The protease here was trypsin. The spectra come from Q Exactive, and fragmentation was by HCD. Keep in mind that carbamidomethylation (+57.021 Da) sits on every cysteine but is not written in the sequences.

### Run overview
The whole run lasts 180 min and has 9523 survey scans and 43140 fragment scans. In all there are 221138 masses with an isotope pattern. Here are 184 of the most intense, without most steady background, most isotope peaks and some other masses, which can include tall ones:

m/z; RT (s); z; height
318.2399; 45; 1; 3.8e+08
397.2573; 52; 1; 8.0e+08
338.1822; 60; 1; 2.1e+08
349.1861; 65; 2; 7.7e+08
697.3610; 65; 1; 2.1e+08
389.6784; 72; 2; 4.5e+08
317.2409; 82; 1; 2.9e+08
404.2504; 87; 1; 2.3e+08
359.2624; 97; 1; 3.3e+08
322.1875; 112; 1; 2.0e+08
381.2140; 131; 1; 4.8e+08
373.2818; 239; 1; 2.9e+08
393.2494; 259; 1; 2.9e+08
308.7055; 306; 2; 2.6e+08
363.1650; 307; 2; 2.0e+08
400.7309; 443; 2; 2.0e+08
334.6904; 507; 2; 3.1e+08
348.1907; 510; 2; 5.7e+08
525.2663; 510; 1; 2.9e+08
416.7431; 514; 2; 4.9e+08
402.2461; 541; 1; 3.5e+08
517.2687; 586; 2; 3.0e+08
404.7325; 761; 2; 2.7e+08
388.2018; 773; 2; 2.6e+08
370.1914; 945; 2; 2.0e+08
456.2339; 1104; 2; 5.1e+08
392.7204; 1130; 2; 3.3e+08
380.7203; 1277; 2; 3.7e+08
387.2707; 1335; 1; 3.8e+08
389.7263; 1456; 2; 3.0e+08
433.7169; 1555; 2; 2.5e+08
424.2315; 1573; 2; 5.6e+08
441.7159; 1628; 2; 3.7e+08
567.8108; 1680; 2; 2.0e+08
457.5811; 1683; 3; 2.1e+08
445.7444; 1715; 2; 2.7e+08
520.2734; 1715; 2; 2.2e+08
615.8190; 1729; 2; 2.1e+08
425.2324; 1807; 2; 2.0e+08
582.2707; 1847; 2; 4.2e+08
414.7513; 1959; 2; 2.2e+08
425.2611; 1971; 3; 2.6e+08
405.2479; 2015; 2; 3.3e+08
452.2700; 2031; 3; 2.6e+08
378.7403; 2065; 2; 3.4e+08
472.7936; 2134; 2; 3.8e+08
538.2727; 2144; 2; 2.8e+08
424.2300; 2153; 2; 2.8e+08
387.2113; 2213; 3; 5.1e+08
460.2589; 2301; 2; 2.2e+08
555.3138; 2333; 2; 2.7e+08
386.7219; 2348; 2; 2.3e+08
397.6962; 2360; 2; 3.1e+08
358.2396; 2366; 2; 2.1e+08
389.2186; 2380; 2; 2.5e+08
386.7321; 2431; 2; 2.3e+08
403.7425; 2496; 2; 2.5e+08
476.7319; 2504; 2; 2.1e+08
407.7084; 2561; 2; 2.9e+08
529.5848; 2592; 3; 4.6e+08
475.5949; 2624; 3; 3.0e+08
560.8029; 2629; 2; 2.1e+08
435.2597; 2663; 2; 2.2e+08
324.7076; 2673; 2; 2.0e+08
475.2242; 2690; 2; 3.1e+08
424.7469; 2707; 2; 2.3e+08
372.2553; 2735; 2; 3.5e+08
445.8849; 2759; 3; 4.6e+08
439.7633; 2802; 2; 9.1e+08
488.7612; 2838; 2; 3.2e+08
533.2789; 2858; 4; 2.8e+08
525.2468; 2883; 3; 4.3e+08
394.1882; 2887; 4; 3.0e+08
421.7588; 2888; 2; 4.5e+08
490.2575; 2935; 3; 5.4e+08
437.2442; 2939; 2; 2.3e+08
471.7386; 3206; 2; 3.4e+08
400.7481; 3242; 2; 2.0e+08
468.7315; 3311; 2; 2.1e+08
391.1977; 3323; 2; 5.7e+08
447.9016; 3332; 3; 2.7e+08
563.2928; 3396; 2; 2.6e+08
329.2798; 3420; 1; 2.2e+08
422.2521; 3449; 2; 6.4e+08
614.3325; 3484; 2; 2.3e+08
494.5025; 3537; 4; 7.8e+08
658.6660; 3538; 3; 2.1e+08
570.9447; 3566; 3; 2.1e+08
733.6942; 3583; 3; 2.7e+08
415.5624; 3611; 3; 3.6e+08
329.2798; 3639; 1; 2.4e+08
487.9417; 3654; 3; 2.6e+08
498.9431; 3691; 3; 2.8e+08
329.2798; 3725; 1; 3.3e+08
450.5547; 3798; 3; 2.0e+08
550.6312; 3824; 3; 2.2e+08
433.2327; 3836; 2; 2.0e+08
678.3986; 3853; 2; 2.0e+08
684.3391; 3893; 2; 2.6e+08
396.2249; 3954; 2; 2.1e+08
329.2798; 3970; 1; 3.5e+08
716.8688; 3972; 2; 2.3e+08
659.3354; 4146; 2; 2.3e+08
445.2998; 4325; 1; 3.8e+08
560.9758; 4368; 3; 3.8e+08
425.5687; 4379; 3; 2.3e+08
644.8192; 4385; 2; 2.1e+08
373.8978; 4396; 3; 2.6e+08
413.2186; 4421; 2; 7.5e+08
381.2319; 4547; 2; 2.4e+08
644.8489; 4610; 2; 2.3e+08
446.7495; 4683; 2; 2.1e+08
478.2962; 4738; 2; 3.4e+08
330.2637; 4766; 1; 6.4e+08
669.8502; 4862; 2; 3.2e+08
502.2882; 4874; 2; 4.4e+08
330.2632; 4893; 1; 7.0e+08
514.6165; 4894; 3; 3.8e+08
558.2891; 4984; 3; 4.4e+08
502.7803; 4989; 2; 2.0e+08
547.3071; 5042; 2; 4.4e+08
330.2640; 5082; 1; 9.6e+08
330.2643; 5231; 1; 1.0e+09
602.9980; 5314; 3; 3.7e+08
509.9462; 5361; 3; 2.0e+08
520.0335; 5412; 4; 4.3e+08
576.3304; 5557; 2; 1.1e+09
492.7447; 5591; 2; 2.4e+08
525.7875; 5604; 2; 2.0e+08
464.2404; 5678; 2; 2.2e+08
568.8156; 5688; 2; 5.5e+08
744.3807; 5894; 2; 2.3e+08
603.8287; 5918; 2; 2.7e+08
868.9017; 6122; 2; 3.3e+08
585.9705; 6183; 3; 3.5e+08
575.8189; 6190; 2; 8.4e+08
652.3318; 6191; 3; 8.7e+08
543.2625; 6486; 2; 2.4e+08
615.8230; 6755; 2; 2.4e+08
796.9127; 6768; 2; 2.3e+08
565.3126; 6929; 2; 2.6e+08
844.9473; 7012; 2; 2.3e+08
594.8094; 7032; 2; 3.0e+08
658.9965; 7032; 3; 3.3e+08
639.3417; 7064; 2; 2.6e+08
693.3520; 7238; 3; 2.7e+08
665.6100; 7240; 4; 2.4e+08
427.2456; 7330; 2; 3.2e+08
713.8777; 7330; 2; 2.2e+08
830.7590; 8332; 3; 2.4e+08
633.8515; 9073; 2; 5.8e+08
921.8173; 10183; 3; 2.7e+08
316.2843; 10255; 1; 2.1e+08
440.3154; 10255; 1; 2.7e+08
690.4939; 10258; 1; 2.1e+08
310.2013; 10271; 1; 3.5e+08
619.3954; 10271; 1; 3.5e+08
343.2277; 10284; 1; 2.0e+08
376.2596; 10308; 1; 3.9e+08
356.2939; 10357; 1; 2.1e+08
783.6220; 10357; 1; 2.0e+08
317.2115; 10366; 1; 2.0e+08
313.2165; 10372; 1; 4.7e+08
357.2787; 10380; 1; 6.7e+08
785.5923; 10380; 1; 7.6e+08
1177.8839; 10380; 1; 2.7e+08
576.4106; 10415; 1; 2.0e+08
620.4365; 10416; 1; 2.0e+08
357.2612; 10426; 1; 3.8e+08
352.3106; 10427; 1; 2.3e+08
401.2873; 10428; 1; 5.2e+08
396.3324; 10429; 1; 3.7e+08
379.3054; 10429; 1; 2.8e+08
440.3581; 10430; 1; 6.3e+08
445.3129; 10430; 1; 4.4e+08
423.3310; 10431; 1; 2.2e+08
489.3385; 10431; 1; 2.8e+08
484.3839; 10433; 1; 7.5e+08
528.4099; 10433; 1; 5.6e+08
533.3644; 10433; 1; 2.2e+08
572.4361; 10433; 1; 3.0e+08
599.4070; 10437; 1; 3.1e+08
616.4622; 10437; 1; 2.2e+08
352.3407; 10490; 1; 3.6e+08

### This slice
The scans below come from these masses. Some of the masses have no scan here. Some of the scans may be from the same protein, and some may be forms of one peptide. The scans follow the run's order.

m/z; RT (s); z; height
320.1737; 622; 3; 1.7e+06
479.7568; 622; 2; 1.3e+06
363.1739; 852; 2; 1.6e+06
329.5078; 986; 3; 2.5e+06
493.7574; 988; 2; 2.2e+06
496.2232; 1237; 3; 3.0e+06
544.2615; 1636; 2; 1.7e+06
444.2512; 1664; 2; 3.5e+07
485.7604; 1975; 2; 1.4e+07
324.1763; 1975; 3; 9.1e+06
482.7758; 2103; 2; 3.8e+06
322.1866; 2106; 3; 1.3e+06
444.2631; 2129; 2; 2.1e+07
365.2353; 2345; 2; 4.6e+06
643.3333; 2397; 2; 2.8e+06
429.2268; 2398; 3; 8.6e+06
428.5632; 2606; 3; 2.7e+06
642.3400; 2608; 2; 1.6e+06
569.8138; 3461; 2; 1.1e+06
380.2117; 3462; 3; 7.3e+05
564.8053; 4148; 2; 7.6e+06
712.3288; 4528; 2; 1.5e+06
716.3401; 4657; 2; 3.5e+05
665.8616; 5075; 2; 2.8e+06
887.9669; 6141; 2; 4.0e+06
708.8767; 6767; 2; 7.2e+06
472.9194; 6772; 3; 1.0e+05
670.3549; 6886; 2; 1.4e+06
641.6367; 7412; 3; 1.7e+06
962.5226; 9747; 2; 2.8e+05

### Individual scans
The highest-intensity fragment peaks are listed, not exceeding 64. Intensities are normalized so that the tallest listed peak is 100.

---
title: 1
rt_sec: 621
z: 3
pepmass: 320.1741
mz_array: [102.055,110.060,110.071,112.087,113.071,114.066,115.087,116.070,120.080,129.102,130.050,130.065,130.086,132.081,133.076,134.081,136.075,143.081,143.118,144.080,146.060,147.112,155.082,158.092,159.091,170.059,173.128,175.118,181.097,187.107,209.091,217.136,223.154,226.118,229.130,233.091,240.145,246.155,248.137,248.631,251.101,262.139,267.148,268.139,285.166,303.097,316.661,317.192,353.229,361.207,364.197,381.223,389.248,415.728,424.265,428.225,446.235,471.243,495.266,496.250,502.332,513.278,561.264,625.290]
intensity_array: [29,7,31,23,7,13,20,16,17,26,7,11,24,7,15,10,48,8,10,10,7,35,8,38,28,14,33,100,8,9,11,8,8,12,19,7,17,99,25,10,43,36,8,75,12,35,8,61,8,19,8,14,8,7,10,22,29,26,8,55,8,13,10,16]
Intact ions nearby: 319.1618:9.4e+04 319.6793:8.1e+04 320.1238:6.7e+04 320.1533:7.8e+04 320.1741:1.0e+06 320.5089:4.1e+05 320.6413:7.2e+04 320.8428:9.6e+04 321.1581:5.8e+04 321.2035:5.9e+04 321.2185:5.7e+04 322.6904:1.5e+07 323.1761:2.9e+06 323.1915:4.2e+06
Proposed sequence: QRLDEAAR
Est. probability: 0.99
Identified fragments:
175.118	y1
246.155	y2
268.139	b2-NH3
317.192	y3
496.250	b4-NH3
158.092	y1-NH3
446.235	y4
102.055	Imm-E
248.137	b4-H2O^2
112.087	Imm-R-NH3
428.225	y4-H2O
115.087	int. AA-CO
229.130	y2-NH3
625.290	b5-NH3
381.223	b3-NH3
513.278	b4
285.166	b2
561.264	y5
134.081	b2-H2O^2
248.631	b4-NH3^2
143.081	int. AA
495.266	b4-H2O
415.728	y7^2

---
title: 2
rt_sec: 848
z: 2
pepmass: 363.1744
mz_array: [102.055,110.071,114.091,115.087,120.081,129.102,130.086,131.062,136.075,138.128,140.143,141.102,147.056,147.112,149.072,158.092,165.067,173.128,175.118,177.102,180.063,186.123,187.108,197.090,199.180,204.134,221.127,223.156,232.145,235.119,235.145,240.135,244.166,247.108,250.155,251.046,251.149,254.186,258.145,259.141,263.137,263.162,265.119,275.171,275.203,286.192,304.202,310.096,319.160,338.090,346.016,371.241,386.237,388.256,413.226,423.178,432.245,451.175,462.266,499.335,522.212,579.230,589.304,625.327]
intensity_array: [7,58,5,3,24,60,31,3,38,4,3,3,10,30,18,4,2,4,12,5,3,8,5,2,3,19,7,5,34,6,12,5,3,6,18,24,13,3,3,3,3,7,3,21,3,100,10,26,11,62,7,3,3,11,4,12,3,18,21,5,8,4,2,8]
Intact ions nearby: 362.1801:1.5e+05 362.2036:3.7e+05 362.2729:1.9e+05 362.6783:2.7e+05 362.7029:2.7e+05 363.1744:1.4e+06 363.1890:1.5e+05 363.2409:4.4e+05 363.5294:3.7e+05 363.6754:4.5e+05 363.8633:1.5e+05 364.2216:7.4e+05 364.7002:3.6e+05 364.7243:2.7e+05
Proposed sequence: TYDAAGK
Est. probability: 0.40
Runners-up: something unlisted, 0.60
Identified fragments:
129.102	y1-H2O
136.075	Imm-Y
130.086	y1-NH3
147.112	y1
275.171	y3
204.134	y2
451.175	b4
186.123	y2-H2O
522.212	b5
247.108	b2-H2O
187.108	y2-NH3
579.230	b6
258.145	y3-NH3
265.119	b2

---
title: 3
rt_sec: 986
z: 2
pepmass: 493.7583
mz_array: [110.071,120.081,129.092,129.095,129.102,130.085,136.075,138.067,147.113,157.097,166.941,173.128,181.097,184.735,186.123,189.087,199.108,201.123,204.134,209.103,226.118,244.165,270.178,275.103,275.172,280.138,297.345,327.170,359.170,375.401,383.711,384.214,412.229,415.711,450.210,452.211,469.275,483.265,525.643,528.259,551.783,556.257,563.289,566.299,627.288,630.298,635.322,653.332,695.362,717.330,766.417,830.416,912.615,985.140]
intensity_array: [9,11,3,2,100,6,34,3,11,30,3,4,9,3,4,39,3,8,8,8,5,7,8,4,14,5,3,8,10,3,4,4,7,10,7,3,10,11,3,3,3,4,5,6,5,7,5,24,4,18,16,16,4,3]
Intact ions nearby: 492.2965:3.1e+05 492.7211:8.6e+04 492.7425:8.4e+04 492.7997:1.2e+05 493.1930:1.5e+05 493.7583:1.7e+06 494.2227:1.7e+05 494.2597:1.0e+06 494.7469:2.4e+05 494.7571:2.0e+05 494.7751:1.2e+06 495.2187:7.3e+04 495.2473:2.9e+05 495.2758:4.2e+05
Proposed sequence: GVLSM(ox)AHAGK
Est. probability: 0.99
Identified fragments:
129.102	a2
157.097	b2
653.332	y7-CH4SO
717.330	y7
766.417	y8-CH4SO
830.416	y8
275.172	y3
147.113	y1
483.265	y5
359.170	y7^2
415.711	y8^2
110.071	Imm-H
201.123	int. LS
204.134	y2
209.103	int. AH
327.170	y7-CH4SO^2
270.178	b3
412.229	y4
630.298	y6
130.085	y1-NH3
566.299	y6-CH4SO
280.138	int. AHA
173.128	int. LS-CO
383.711	y8-CH4SO^2
186.123	y2-H2O

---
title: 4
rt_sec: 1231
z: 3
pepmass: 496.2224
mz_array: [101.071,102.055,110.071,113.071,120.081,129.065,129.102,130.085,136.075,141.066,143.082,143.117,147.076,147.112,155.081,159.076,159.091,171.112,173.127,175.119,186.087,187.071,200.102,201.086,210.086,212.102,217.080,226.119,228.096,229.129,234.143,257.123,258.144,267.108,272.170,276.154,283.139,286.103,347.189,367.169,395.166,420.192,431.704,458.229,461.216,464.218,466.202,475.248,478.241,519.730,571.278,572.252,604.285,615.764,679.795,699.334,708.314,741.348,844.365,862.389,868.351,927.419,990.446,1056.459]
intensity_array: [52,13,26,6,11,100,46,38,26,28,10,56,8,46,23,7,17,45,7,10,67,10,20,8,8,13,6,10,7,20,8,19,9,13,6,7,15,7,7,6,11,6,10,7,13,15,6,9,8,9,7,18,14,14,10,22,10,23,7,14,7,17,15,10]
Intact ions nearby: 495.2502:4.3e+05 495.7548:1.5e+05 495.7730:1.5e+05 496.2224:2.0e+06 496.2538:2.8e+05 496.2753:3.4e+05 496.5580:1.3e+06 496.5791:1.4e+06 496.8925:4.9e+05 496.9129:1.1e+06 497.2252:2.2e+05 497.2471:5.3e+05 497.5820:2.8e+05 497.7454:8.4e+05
Proposed sequence: AGGASSEWHEQAEK
Est. probability: 0.99
Identified fragments:
129.065	b2
186.087	b3
101.071	a2
147.112	y1
129.102	y1-H2O
130.085	y1-NH3
141.066	int. AS-H2O
110.071	Imm-H
741.348	y6
200.102	int. QA
229.129	a4
257.123	b4
572.252	y9^2
927.419	y7
159.091	Imm-W
464.218	y7^2
615.764	y10^2
604.285	y5
267.108	int. HE
102.055	Imm-E
395.166	int. HEQ
679.795	y12^2
1056.459	y8
708.314	y13^2
519.730	y8-H2O^2
258.144	y2-H2O
475.248	y4
201.086	int. AE
159.076	int. AS
276.154	y2
458.229	y4-NH3
347.189	y3
217.080	int. SE
466.202	int. HEQA

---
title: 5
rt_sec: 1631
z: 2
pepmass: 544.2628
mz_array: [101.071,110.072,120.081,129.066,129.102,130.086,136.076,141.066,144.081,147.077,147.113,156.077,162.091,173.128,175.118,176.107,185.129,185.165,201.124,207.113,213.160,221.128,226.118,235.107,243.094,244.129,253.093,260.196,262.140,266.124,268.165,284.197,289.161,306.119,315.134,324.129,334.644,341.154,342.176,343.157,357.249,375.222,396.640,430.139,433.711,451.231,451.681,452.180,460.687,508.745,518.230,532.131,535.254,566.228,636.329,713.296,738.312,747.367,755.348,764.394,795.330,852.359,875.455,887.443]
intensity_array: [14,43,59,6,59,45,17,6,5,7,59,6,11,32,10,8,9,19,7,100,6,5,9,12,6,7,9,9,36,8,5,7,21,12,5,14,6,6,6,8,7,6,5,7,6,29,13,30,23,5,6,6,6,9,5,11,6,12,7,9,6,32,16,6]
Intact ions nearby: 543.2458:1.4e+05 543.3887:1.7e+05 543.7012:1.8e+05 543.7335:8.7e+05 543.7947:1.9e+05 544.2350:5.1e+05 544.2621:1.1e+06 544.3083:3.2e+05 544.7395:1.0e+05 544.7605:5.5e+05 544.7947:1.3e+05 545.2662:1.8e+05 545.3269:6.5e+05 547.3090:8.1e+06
Proposed sequence: no reliable match

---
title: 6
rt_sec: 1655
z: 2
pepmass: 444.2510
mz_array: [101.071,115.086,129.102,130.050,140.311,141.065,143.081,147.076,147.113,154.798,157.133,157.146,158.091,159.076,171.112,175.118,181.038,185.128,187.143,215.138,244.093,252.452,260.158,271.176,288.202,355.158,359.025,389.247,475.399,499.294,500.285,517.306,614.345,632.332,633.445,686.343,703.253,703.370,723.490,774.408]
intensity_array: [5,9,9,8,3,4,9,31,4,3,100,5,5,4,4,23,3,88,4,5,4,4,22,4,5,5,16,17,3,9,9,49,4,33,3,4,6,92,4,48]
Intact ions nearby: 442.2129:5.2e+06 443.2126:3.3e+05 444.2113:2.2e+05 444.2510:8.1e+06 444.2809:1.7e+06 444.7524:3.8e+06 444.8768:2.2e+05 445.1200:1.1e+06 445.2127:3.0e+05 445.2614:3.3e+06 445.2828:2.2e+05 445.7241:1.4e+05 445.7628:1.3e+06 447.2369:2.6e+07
Proposed sequence: LAADQTLR
Est. probability: 0.99
Identified fragments:
157.133	a2
703.370	y6
185.128	b2
517.306	y4
774.408	y7
632.332	y5
175.118	y1
389.247	y3
499.294	y4-H2O
115.086	int. AA-CO
143.081	int. AA
500.285	y4-NH3
101.071	Imm-Q
288.202	y2
158.091	y1-NH3
215.138	int. TL
187.143	int. TL-CO
271.176	y2-NH3
244.093	int. DQ
686.343	y6-NH3

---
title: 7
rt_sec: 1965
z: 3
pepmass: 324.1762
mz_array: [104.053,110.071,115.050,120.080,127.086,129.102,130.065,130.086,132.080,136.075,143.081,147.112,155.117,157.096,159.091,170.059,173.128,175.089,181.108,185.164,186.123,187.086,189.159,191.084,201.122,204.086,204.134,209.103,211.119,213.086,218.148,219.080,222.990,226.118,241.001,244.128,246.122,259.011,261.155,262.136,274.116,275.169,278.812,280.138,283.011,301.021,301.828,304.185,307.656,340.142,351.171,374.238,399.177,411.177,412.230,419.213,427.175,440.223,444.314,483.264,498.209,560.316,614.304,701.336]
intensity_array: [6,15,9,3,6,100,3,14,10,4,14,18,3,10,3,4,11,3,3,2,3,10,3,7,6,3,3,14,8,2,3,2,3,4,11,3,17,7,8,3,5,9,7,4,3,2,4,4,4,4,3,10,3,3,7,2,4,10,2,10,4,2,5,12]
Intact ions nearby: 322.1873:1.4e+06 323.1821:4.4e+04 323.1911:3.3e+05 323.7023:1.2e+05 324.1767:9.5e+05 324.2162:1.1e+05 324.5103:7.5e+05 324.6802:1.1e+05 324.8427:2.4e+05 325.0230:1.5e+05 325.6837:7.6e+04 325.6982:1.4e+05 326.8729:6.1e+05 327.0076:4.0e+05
Against scan 3, this peptide measures about 16.00 Da lighter. The peaks in common include scan 3's b2, y1, y2, y3, y4 and y5. Shifted by that mass, divided by the ion's charge: scan 3's y6 to 614.304, y7 to 701.336, y7^2 to 351.171.
Proposed sequence: GVLSMAHAGK
Est. probability: 0.99
Identified fragments:
129.102	a2
147.112	y1
110.071	Imm-H
209.103	int. AH
130.086	y1-NH3
701.336	y7
173.128	int. LS-CO
157.096	b2
483.264	y5
275.169	y3
191.084	int. SM-CO
412.230	y4
201.122	int. LS
104.053	Imm-M
614.304	y6
280.138	int. AHA
340.142	int. MAH
427.175	int. SMAH
307.656	y6^2
181.108	int. AH-CO
204.134	y2
351.171	y7^2
186.123	y2-H2O
411.177	int. MAHA
219.080	int. SM

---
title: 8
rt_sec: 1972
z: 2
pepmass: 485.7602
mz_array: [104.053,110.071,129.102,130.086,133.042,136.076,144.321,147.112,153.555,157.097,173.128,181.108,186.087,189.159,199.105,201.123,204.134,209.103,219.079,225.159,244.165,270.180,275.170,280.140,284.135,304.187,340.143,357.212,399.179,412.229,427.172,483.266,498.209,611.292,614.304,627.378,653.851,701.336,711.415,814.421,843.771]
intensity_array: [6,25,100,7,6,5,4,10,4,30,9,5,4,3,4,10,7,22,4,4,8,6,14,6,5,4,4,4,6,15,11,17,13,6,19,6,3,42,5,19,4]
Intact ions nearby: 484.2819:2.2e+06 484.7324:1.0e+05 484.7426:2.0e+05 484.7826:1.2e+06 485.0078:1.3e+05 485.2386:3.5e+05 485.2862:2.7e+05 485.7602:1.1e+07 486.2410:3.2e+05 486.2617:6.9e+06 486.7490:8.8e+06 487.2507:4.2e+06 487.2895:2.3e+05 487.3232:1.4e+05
The same neutral mass as scan 7, in a different charge state and at about the same time. Recurring here: scan 7's b2, y1, y2, y3, y4, y5, y6 and y7.
Proposed sequence: GVLSMAHAGK
Est. probability: 0.99
Identified fragments:
129.102	a2
701.336	y7
157.097	b2
110.071	Imm-H
209.103	int. AH
814.421	y8
614.304	y6
483.266	y5
412.229	y4
275.170	y3
427.172	int. SMAH
147.112	y1
201.123	int. LS
173.128	int. LS-CO
204.134	y2
130.086	y1-NH3
280.140	int. AHA
104.053	Imm-M
270.180	b3
181.108	int. AH-CO
340.143	int. MAH
357.212	b4
219.079	int. SM

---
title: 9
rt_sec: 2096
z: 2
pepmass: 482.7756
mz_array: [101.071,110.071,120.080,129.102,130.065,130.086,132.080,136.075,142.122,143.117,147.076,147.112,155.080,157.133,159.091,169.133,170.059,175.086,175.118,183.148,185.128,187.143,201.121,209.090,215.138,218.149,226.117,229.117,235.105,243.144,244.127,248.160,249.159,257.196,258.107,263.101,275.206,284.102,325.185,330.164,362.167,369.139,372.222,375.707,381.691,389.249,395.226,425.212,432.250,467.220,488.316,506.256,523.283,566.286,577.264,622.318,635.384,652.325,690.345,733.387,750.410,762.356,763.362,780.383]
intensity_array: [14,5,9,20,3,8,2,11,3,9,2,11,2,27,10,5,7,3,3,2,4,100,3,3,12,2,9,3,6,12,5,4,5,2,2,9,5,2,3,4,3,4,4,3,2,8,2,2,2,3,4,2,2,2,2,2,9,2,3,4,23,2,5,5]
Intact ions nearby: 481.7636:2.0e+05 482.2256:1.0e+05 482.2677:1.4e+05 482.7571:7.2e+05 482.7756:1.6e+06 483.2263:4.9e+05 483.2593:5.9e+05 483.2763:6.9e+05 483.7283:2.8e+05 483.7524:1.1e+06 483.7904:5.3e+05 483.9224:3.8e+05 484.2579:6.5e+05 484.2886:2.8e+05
Proposed sequence: TLDFVNKK
Est. probability: 0.99
Identified fragments:
187.143	a2
750.410	y6
129.102	y1-H2O
215.138	b2
243.144	int. NK
147.112	y1
635.384	y5
263.101	int. DF
120.080	Imm-F
389.249	y3
130.086	y1-NH3
235.105	int. DF-CO
275.206	y2
488.316	y4
330.164	b3
733.387	y6-NH3
372.222	y3-NH3
362.167	int. DFV
690.345	b6
201.121	int. LD-CO
375.707	y6^2
229.117	int. LD
432.250	y7^2
257.196	y2-H2O

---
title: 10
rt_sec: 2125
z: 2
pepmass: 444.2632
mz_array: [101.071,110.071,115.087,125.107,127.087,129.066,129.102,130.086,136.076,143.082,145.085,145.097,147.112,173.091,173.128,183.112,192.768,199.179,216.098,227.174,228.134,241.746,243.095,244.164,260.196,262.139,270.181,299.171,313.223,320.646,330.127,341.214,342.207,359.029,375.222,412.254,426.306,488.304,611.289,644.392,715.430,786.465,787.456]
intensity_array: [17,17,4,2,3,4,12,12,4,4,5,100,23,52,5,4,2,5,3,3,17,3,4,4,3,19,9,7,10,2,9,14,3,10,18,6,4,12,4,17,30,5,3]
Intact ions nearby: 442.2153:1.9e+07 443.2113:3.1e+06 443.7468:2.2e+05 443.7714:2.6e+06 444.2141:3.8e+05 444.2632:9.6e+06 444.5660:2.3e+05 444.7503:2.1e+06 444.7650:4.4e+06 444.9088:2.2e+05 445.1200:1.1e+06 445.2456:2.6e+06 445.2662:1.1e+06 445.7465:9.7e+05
Proposed sequence: TAAGVIIDK
Est. probability: 0.99
Identified fragments:
145.097	a2
173.091	b2
715.430	y7
147.112	y1
262.139	y2
375.222	y3
101.071	int. AG-CO
228.134	int. AGV
644.392	y6
341.214	int. AGVI
129.102	y1-H2O
130.086	y1-NH3
488.304	y4
270.181	int. GVI
299.171	int. AAGV
199.179	int. II-CO
786.465	y8
129.066	int. AG
143.082	int. AA
115.087	int. AA-CO
227.174	int. II

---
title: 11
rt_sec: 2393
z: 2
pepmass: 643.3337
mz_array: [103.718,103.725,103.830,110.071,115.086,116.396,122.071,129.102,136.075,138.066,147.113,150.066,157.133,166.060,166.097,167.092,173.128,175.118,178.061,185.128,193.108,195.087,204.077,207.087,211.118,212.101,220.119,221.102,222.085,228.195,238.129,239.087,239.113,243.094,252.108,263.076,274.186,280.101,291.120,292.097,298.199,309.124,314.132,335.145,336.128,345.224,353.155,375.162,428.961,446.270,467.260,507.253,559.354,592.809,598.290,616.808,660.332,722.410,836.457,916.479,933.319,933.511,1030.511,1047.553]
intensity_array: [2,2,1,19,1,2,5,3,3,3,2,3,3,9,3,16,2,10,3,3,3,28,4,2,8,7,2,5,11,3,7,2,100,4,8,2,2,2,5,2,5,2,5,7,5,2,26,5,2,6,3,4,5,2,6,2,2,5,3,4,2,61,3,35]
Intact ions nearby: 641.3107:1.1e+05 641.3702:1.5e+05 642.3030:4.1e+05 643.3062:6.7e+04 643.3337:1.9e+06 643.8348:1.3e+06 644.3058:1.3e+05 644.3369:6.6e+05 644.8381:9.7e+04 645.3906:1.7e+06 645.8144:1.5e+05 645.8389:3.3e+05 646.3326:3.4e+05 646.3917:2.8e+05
Proposed sequence: THNPNYLTAVR
Est. probability: 0.99
Identified fragments:
239.113	b2
933.511	y8
1047.553	y9
353.155	b3
110.071	Imm-H
175.118	y1
252.108	int. HN
211.118	a2
212.101	int. NP
335.145	b3-H2O
446.270	y4
221.102	b2-H2O
722.410	y6
559.354	y5
375.162	int. PNY
336.128	b3-NH3
916.479	y8-NH3
467.260	y8^2
836.457	y7
136.075	Imm-Y
592.809	y10^2
274.186	y2
345.224	y3
660.332	int. PNYLTA

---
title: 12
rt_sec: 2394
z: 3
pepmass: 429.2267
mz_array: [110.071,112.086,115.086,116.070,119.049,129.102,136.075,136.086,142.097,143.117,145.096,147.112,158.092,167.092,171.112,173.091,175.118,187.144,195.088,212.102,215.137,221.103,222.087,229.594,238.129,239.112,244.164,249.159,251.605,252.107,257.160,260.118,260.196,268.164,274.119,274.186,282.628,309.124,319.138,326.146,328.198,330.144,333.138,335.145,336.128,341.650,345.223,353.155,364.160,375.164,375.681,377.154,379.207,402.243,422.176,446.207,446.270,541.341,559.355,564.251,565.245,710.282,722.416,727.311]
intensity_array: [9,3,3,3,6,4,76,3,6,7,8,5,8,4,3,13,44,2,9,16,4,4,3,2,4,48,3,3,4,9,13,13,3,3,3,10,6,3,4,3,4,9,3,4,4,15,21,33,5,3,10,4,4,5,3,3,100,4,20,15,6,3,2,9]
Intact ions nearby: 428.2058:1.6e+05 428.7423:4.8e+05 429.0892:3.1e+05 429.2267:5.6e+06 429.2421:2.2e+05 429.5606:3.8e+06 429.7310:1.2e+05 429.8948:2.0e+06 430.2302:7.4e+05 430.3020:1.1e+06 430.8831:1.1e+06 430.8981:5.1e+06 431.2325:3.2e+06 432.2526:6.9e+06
Same neutral mass as scan 11, in a different charge state and at about the same time. Shared peaks include scan 11's b2, b3, y1, y2, y3, y4, y5 and y6.
Proposed sequence: THNPNYLTAVR
Est. probability: 0.99
Identified fragments:
446.270	y4
136.075	Imm-Y
239.112	b2
175.118	y1
353.155	b3
345.223	y3
559.355	y5
212.102	int. NP
564.251	b5
257.160	y2-NH3
173.091	int. TA
274.186	y2
252.107	int. HN
110.071	Imm-H
727.311	b6
158.092	y1-NH3
145.096	int. TA-CO
143.117	int. AV-CO
282.628	b5^2
364.160	b6^2
541.341	y5-H2O
221.103	b2-H2O
335.145	b3-H2O
336.128	b3-NH3
215.137	int. LT
328.198	y3-NH3
375.164	int. PNY
171.112	int. AV
326.146	int. NPN
274.119	b5-NH3^2
710.282	b6-NH3
112.086	Imm-R-NH3
187.144	int. LT-CO
722.416	y6

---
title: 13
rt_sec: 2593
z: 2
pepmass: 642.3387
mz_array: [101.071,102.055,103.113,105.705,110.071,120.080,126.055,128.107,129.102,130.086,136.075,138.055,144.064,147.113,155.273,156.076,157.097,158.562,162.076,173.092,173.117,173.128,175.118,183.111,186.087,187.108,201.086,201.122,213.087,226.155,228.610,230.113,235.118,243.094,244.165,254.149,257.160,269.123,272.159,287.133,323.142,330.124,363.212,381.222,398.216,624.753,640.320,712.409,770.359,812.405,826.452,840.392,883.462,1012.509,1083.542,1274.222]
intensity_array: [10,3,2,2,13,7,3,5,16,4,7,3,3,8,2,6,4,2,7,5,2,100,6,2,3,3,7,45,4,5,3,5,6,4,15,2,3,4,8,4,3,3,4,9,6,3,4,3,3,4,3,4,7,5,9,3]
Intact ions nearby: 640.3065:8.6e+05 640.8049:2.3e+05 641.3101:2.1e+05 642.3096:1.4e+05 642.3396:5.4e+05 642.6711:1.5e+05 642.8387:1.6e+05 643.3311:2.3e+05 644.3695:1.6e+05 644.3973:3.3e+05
Proposed sequence: TVAEGNAFIHPK
Est. probability: 0.99
Identified fragments:
173.128	a2
201.122	b2
129.102	y1-H2O
244.165	y2
110.071	Imm-H
1083.542	y10
381.222	y3
147.113	y1
272.159	b3
883.462	y8
120.080	Imm-F
201.086	int. AE
398.216	int. FIH
235.118	int. HP
1012.509	y9
173.092	int. AE-CO
226.155	y2-H2O
363.212	y3-H2O
130.086	y1-NH3
102.055	Imm-E
186.087	int. NA
712.409	y6
826.452	y7
183.111	b2-H2O
254.149	b3-H2O

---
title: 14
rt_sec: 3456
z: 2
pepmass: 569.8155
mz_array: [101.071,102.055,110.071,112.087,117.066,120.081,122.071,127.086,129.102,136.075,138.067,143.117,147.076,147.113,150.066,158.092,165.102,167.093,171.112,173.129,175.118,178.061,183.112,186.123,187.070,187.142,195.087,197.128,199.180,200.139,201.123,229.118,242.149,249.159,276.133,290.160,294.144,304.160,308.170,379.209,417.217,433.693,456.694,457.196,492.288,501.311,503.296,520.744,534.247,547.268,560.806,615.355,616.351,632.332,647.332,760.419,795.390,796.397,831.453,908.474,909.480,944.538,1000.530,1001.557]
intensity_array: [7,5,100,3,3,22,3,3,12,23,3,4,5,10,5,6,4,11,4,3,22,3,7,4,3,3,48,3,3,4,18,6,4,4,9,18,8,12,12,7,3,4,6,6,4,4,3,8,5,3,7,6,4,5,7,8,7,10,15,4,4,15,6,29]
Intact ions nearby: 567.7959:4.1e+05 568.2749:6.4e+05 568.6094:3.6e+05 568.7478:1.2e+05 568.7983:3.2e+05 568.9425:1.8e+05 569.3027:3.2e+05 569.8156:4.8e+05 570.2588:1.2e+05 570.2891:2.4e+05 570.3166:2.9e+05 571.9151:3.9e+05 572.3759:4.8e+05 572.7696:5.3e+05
Proposed sequence: HGLALLTEER
Est. probability: 0.99
Identified fragments:
110.071	Imm-H
195.087	b2
1001.557	y9
175.118	y1
290.160	b3-H2O
831.453	y7
944.538	y8
308.170	b3
304.160	y2
167.093	a2
760.419	y6
647.332	y5
560.806	parent-H2O^2
379.209	b4
158.092	y1-NH3
534.247	y4
102.055	Imm-E
492.288	b5
143.117	int. GL-CO
242.149	int. GLA
171.112	int. GL
112.087	Imm-R-NH3

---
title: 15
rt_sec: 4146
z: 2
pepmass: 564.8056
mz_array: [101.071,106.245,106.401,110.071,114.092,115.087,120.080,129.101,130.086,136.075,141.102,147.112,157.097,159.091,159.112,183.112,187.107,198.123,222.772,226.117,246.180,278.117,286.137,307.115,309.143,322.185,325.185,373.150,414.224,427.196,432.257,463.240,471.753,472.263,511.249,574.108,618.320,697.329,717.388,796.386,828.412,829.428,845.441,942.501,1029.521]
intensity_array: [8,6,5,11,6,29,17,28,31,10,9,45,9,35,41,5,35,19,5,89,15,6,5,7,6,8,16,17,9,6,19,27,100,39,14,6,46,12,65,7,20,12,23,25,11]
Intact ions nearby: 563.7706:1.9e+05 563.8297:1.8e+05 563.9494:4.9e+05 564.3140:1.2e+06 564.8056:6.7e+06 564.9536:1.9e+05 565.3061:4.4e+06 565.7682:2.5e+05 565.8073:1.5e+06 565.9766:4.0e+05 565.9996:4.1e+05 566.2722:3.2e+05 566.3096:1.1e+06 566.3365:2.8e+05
Proposed sequence: VSPQVGEWVK
Est. probability: 0.99
Identified fragments:
471.753	y8^2
226.117	int. PQ
717.388	y6
618.320	y5
147.112	y1
159.112	a2
159.091	Imm-W
187.107	b2
130.086	y1-NH3
129.101	y1-H2O
463.240	y8-NH3^2
942.501	y8
845.441	y7
828.412	y7-NH3
198.123	int. PQ-CO
432.257	y3
373.150	int. GEW
325.185	int. PQV
246.180	y2
511.249	int. PQVGE
697.329	int. PQVGEW
1029.521	y9
414.224	y7-H2O^2
157.097	int. VG
101.071	Imm-Q
286.137	int. VGE

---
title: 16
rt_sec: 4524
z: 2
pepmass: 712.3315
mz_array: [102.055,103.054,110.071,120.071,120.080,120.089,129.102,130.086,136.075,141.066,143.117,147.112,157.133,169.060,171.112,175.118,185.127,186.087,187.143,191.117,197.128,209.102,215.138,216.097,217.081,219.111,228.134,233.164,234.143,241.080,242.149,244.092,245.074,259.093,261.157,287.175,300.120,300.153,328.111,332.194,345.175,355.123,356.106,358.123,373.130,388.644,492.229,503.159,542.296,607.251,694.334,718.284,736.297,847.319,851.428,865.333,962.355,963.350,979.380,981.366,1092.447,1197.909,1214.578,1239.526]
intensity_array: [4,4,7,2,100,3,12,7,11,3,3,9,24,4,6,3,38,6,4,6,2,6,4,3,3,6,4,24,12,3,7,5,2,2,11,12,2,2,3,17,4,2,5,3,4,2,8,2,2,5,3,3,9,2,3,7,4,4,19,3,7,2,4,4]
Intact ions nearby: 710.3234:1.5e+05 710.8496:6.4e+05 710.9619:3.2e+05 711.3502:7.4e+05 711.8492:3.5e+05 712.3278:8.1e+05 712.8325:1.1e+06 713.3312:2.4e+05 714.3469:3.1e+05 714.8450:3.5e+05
Proposed sequence: LAFLNEEDEESK
Est. probability: 0.99
Identified fragments:
120.080	Imm-F
185.127	b2
233.164	int. FL-CO
157.133	a2
979.380	y8
332.194	b3
129.102	y1-H2O
234.143	y2
261.157	int. FL
147.112	y1
736.297	y6
492.229	y4
130.086	y1-NH3
865.333	y7
1092.447	y9
191.117	int. AF-CO
219.111	int. AF
607.251	y5
244.092	int. NE
102.055	Imm-E
345.175	y3-H2O
228.134	int. LN
1239.526	y10
963.350	y8-NH3 isotope
962.355	y8-NH3
217.081	int. ES
216.097	int. NE-CO
241.080	int. EE-H2O
718.284	y6-H2O
245.074	int. ED
847.319	y7-H2O
542.296	b5-NH3
503.159	int. EEDE
259.093	int. EE

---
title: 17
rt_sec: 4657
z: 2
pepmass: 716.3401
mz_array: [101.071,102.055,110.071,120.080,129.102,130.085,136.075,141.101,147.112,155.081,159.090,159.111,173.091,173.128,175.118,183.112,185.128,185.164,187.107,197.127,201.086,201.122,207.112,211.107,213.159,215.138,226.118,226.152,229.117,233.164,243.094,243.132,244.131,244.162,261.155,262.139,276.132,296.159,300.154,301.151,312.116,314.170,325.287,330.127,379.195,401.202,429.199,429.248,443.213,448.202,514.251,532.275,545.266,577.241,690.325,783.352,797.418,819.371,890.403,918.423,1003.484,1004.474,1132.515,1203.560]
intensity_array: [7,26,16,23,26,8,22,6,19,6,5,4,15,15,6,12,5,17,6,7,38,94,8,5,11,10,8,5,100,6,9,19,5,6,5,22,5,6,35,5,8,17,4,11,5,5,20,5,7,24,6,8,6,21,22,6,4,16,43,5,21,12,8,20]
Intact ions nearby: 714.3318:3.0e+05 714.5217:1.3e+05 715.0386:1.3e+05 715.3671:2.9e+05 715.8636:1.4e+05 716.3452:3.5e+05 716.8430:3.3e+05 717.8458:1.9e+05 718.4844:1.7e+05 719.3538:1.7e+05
Proposed sequence: no reliable match

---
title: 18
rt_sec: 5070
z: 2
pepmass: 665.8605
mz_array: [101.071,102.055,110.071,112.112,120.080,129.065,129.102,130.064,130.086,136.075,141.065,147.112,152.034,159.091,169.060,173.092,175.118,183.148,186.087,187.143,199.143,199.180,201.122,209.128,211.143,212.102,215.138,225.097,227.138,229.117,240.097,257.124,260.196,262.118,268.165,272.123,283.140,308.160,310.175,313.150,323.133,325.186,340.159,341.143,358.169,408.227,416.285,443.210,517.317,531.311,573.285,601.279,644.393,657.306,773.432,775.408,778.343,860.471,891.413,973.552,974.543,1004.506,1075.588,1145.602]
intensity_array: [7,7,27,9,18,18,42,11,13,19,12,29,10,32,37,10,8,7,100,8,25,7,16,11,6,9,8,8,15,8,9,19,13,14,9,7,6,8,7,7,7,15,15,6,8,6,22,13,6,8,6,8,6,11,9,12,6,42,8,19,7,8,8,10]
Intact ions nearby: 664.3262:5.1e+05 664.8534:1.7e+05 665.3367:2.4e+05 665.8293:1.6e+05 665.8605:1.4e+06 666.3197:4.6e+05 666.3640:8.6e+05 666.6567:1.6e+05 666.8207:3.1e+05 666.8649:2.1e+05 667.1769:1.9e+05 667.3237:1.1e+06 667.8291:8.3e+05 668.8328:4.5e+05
Proposed sequence: GQATISEIDGVIK
Est. probability: 0.99
Identified fragments:
186.087	b2
129.102	y1-H2O
860.471	y8
169.060	b2-NH3
147.112	y1
416.285	y4
257.124	b3
973.552	y9
340.159	b4-H2O
130.086	y1-NH3
260.196	y2
240.097	b3-NH3
773.432	y7
358.169	b4
531.311	y5
101.071	Imm-Q
102.055	Imm-E
272.123	int. DGV
341.143	b4-NH3
644.393	y6

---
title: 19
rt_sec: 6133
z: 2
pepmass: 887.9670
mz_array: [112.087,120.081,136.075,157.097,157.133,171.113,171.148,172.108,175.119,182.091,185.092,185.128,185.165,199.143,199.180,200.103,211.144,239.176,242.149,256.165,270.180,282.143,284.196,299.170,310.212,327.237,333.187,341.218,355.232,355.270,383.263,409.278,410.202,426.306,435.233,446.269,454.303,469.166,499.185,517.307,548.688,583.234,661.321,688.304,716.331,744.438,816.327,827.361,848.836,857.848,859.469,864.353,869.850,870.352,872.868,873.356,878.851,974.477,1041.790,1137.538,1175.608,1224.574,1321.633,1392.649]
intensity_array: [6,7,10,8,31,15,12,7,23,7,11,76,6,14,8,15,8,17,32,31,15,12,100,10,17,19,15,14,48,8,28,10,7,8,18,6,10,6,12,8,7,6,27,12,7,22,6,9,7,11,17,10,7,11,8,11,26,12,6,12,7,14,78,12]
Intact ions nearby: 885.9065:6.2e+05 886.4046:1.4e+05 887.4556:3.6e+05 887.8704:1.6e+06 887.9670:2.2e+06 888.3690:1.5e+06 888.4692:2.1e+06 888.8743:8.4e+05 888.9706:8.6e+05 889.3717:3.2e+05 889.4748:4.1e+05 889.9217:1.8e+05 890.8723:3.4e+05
Proposed sequence: unassigned

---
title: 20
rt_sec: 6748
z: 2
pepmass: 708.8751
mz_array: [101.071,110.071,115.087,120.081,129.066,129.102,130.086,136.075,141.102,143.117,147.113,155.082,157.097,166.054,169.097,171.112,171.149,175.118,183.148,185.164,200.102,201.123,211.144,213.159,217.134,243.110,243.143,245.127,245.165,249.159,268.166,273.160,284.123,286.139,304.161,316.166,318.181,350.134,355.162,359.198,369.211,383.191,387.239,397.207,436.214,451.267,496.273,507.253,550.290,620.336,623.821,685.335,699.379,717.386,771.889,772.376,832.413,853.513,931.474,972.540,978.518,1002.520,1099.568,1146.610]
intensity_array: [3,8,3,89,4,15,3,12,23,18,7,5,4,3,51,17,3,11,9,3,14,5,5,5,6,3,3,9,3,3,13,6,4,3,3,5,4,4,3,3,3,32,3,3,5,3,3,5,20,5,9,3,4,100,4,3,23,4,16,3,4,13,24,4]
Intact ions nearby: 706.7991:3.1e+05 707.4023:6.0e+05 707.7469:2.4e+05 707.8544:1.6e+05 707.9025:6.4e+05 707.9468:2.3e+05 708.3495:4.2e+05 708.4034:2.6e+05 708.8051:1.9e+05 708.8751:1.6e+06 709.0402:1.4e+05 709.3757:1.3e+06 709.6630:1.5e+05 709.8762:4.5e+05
Proposed sequence: GIFPAVDPLASSSR
Est. probability: 0.99
Identified fragments:
717.386	y7
120.081	Imm-F
169.097	int. PA
383.191	int. PAVD
1099.568	y11
832.413	y8
141.102	int. PA-CO
550.290	y11^2
143.117	a2
171.112	b2
931.474	y9
268.166	int. PAV
1002.520	y10
175.118	y1
245.127	y2-NH3
623.821	y12^2
183.148	int. PL-CO
316.166	int. FPA
507.253	y5
436.214	y4
620.336	y6
211.144	int. PL
699.379	y7-H2O
318.181	b3
286.139	int. AVD
359.198	y7^2
369.211	int. PLAS
397.207	int. DPLA

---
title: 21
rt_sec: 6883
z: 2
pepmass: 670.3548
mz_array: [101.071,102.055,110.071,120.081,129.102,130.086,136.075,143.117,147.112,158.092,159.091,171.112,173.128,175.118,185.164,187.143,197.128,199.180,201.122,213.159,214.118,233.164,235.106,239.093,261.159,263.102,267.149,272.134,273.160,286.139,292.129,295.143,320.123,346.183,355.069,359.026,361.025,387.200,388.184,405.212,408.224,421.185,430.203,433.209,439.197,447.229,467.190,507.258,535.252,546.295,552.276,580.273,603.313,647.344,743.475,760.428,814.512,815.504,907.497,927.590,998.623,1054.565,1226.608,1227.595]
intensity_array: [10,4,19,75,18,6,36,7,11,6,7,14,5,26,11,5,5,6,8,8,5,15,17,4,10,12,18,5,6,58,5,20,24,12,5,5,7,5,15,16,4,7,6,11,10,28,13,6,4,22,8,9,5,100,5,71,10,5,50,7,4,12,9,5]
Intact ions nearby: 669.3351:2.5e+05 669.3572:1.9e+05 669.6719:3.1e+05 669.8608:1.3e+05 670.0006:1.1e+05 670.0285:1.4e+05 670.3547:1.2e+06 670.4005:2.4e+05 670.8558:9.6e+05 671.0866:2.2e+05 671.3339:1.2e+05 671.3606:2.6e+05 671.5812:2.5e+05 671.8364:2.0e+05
Proposed sequence: unassigned

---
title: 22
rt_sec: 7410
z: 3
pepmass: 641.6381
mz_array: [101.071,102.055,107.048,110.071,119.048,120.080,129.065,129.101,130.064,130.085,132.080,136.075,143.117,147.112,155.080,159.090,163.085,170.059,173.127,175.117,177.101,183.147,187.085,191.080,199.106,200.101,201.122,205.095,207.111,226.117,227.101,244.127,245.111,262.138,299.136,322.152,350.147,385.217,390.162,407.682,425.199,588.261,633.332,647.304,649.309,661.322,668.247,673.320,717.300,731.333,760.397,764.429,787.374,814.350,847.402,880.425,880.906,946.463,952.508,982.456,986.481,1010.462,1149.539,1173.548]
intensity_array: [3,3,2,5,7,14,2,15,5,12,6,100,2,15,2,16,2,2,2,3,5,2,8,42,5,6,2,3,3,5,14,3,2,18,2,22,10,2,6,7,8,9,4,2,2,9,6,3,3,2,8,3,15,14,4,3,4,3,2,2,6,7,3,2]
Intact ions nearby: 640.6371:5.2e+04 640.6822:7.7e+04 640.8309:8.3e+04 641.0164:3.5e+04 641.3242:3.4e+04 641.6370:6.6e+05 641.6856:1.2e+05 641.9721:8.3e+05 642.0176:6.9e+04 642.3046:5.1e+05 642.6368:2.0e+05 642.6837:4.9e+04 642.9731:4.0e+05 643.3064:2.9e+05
Proposed sequence: YWLDRFEVPEYYDK
Est. probability: 0.99
Identified fragments:
136.075	Imm-Y
322.152	a2
262.138	y2
159.090	Imm-W
147.112	y1
129.101	y1-H2O
787.374	y12^2
120.080	Imm-F
227.101	int. PE
814.350	y6
130.085	y1-NH3
350.147	b2
588.261	y4
425.199	y3
1010.462	b7
407.682	y6^2
390.162	int. PEY
668.247	int. PEYYD
199.106	int. PE-CO
244.127	y2-H2O
717.300	y5
102.055	Imm-E
673.320	y10^2
245.111	y2-NH3
385.217	int. LDR

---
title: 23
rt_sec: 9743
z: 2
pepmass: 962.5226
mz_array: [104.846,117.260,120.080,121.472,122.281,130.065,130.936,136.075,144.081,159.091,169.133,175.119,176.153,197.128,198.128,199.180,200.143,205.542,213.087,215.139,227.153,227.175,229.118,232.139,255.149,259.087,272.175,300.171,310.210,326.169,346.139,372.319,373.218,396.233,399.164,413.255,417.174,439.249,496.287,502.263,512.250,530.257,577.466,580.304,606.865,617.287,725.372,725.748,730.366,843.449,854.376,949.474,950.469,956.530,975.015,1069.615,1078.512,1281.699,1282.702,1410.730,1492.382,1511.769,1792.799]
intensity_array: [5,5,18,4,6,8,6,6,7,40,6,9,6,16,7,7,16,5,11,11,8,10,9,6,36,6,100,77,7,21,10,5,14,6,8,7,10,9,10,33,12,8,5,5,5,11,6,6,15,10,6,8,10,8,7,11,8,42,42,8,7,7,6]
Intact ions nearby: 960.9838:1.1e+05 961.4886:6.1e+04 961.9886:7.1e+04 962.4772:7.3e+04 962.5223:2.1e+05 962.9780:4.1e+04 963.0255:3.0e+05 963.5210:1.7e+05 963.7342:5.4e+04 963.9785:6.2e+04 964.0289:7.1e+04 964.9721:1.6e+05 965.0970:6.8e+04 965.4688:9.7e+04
Proposed sequence: WLLTEPDILLLDEPTR
Est. probability: 0.99
Identified fragments:
272.175	a2
300.171	b2
1282.702	y11 isotope
1281.699	y11
159.091	Imm-W
502.263	y4
326.169	int. PDI
197.128	int. LT-H2O
730.366	y6
373.218	y3
1069.615	y9
617.287	y5
213.087	int. PD
215.139	int. LT
843.449	y7
496.287	b4-H2O
227.175	int. LL
175.119	y1
229.118	int. DI
956.530	y8
1410.730	y12
413.255	b3
1511.769	y13
199.180	int. LL-CO

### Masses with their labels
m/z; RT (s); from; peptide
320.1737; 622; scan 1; QRLDEAAR
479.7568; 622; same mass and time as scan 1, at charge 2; QRLDEAAR
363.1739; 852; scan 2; TYDAAGK (only a guess)
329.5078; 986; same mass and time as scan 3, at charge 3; GVLSM(ox)AHAGK
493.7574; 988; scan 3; GVLSM(ox)AHAGK
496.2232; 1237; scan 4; AGGASSEWHEQAEK
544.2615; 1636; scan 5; unknown
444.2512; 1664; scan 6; LAADQTLR
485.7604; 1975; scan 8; GVLSMAHAGK
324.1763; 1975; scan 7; GVLSMAHAGK
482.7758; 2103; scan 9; TLDFVNKK
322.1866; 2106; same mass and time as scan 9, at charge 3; TLDFVNKK
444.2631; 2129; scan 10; TAAGVIIDK
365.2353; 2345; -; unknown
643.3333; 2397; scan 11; THNPNYLTAVR
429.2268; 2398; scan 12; THNPNYLTAVR
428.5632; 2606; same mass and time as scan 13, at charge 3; TVAEGNAFIHPK
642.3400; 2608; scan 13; TVAEGNAFIHPK
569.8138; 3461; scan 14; HGLALLTEER
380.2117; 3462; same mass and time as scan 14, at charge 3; HGLALLTEER
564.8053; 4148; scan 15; VSPQVGEWVK
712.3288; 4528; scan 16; LAFLNEEDEESK
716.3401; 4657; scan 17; unknown
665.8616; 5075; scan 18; GQATISEIDGVIK
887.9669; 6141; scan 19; unknown
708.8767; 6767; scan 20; GIFPAVDPLASSSR
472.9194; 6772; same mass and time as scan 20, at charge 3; GIFPAVDPLASSSR
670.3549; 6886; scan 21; unknown
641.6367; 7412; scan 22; YWLDRFEVPEYYDK
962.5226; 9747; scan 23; WLLTEPDILLLDEPTR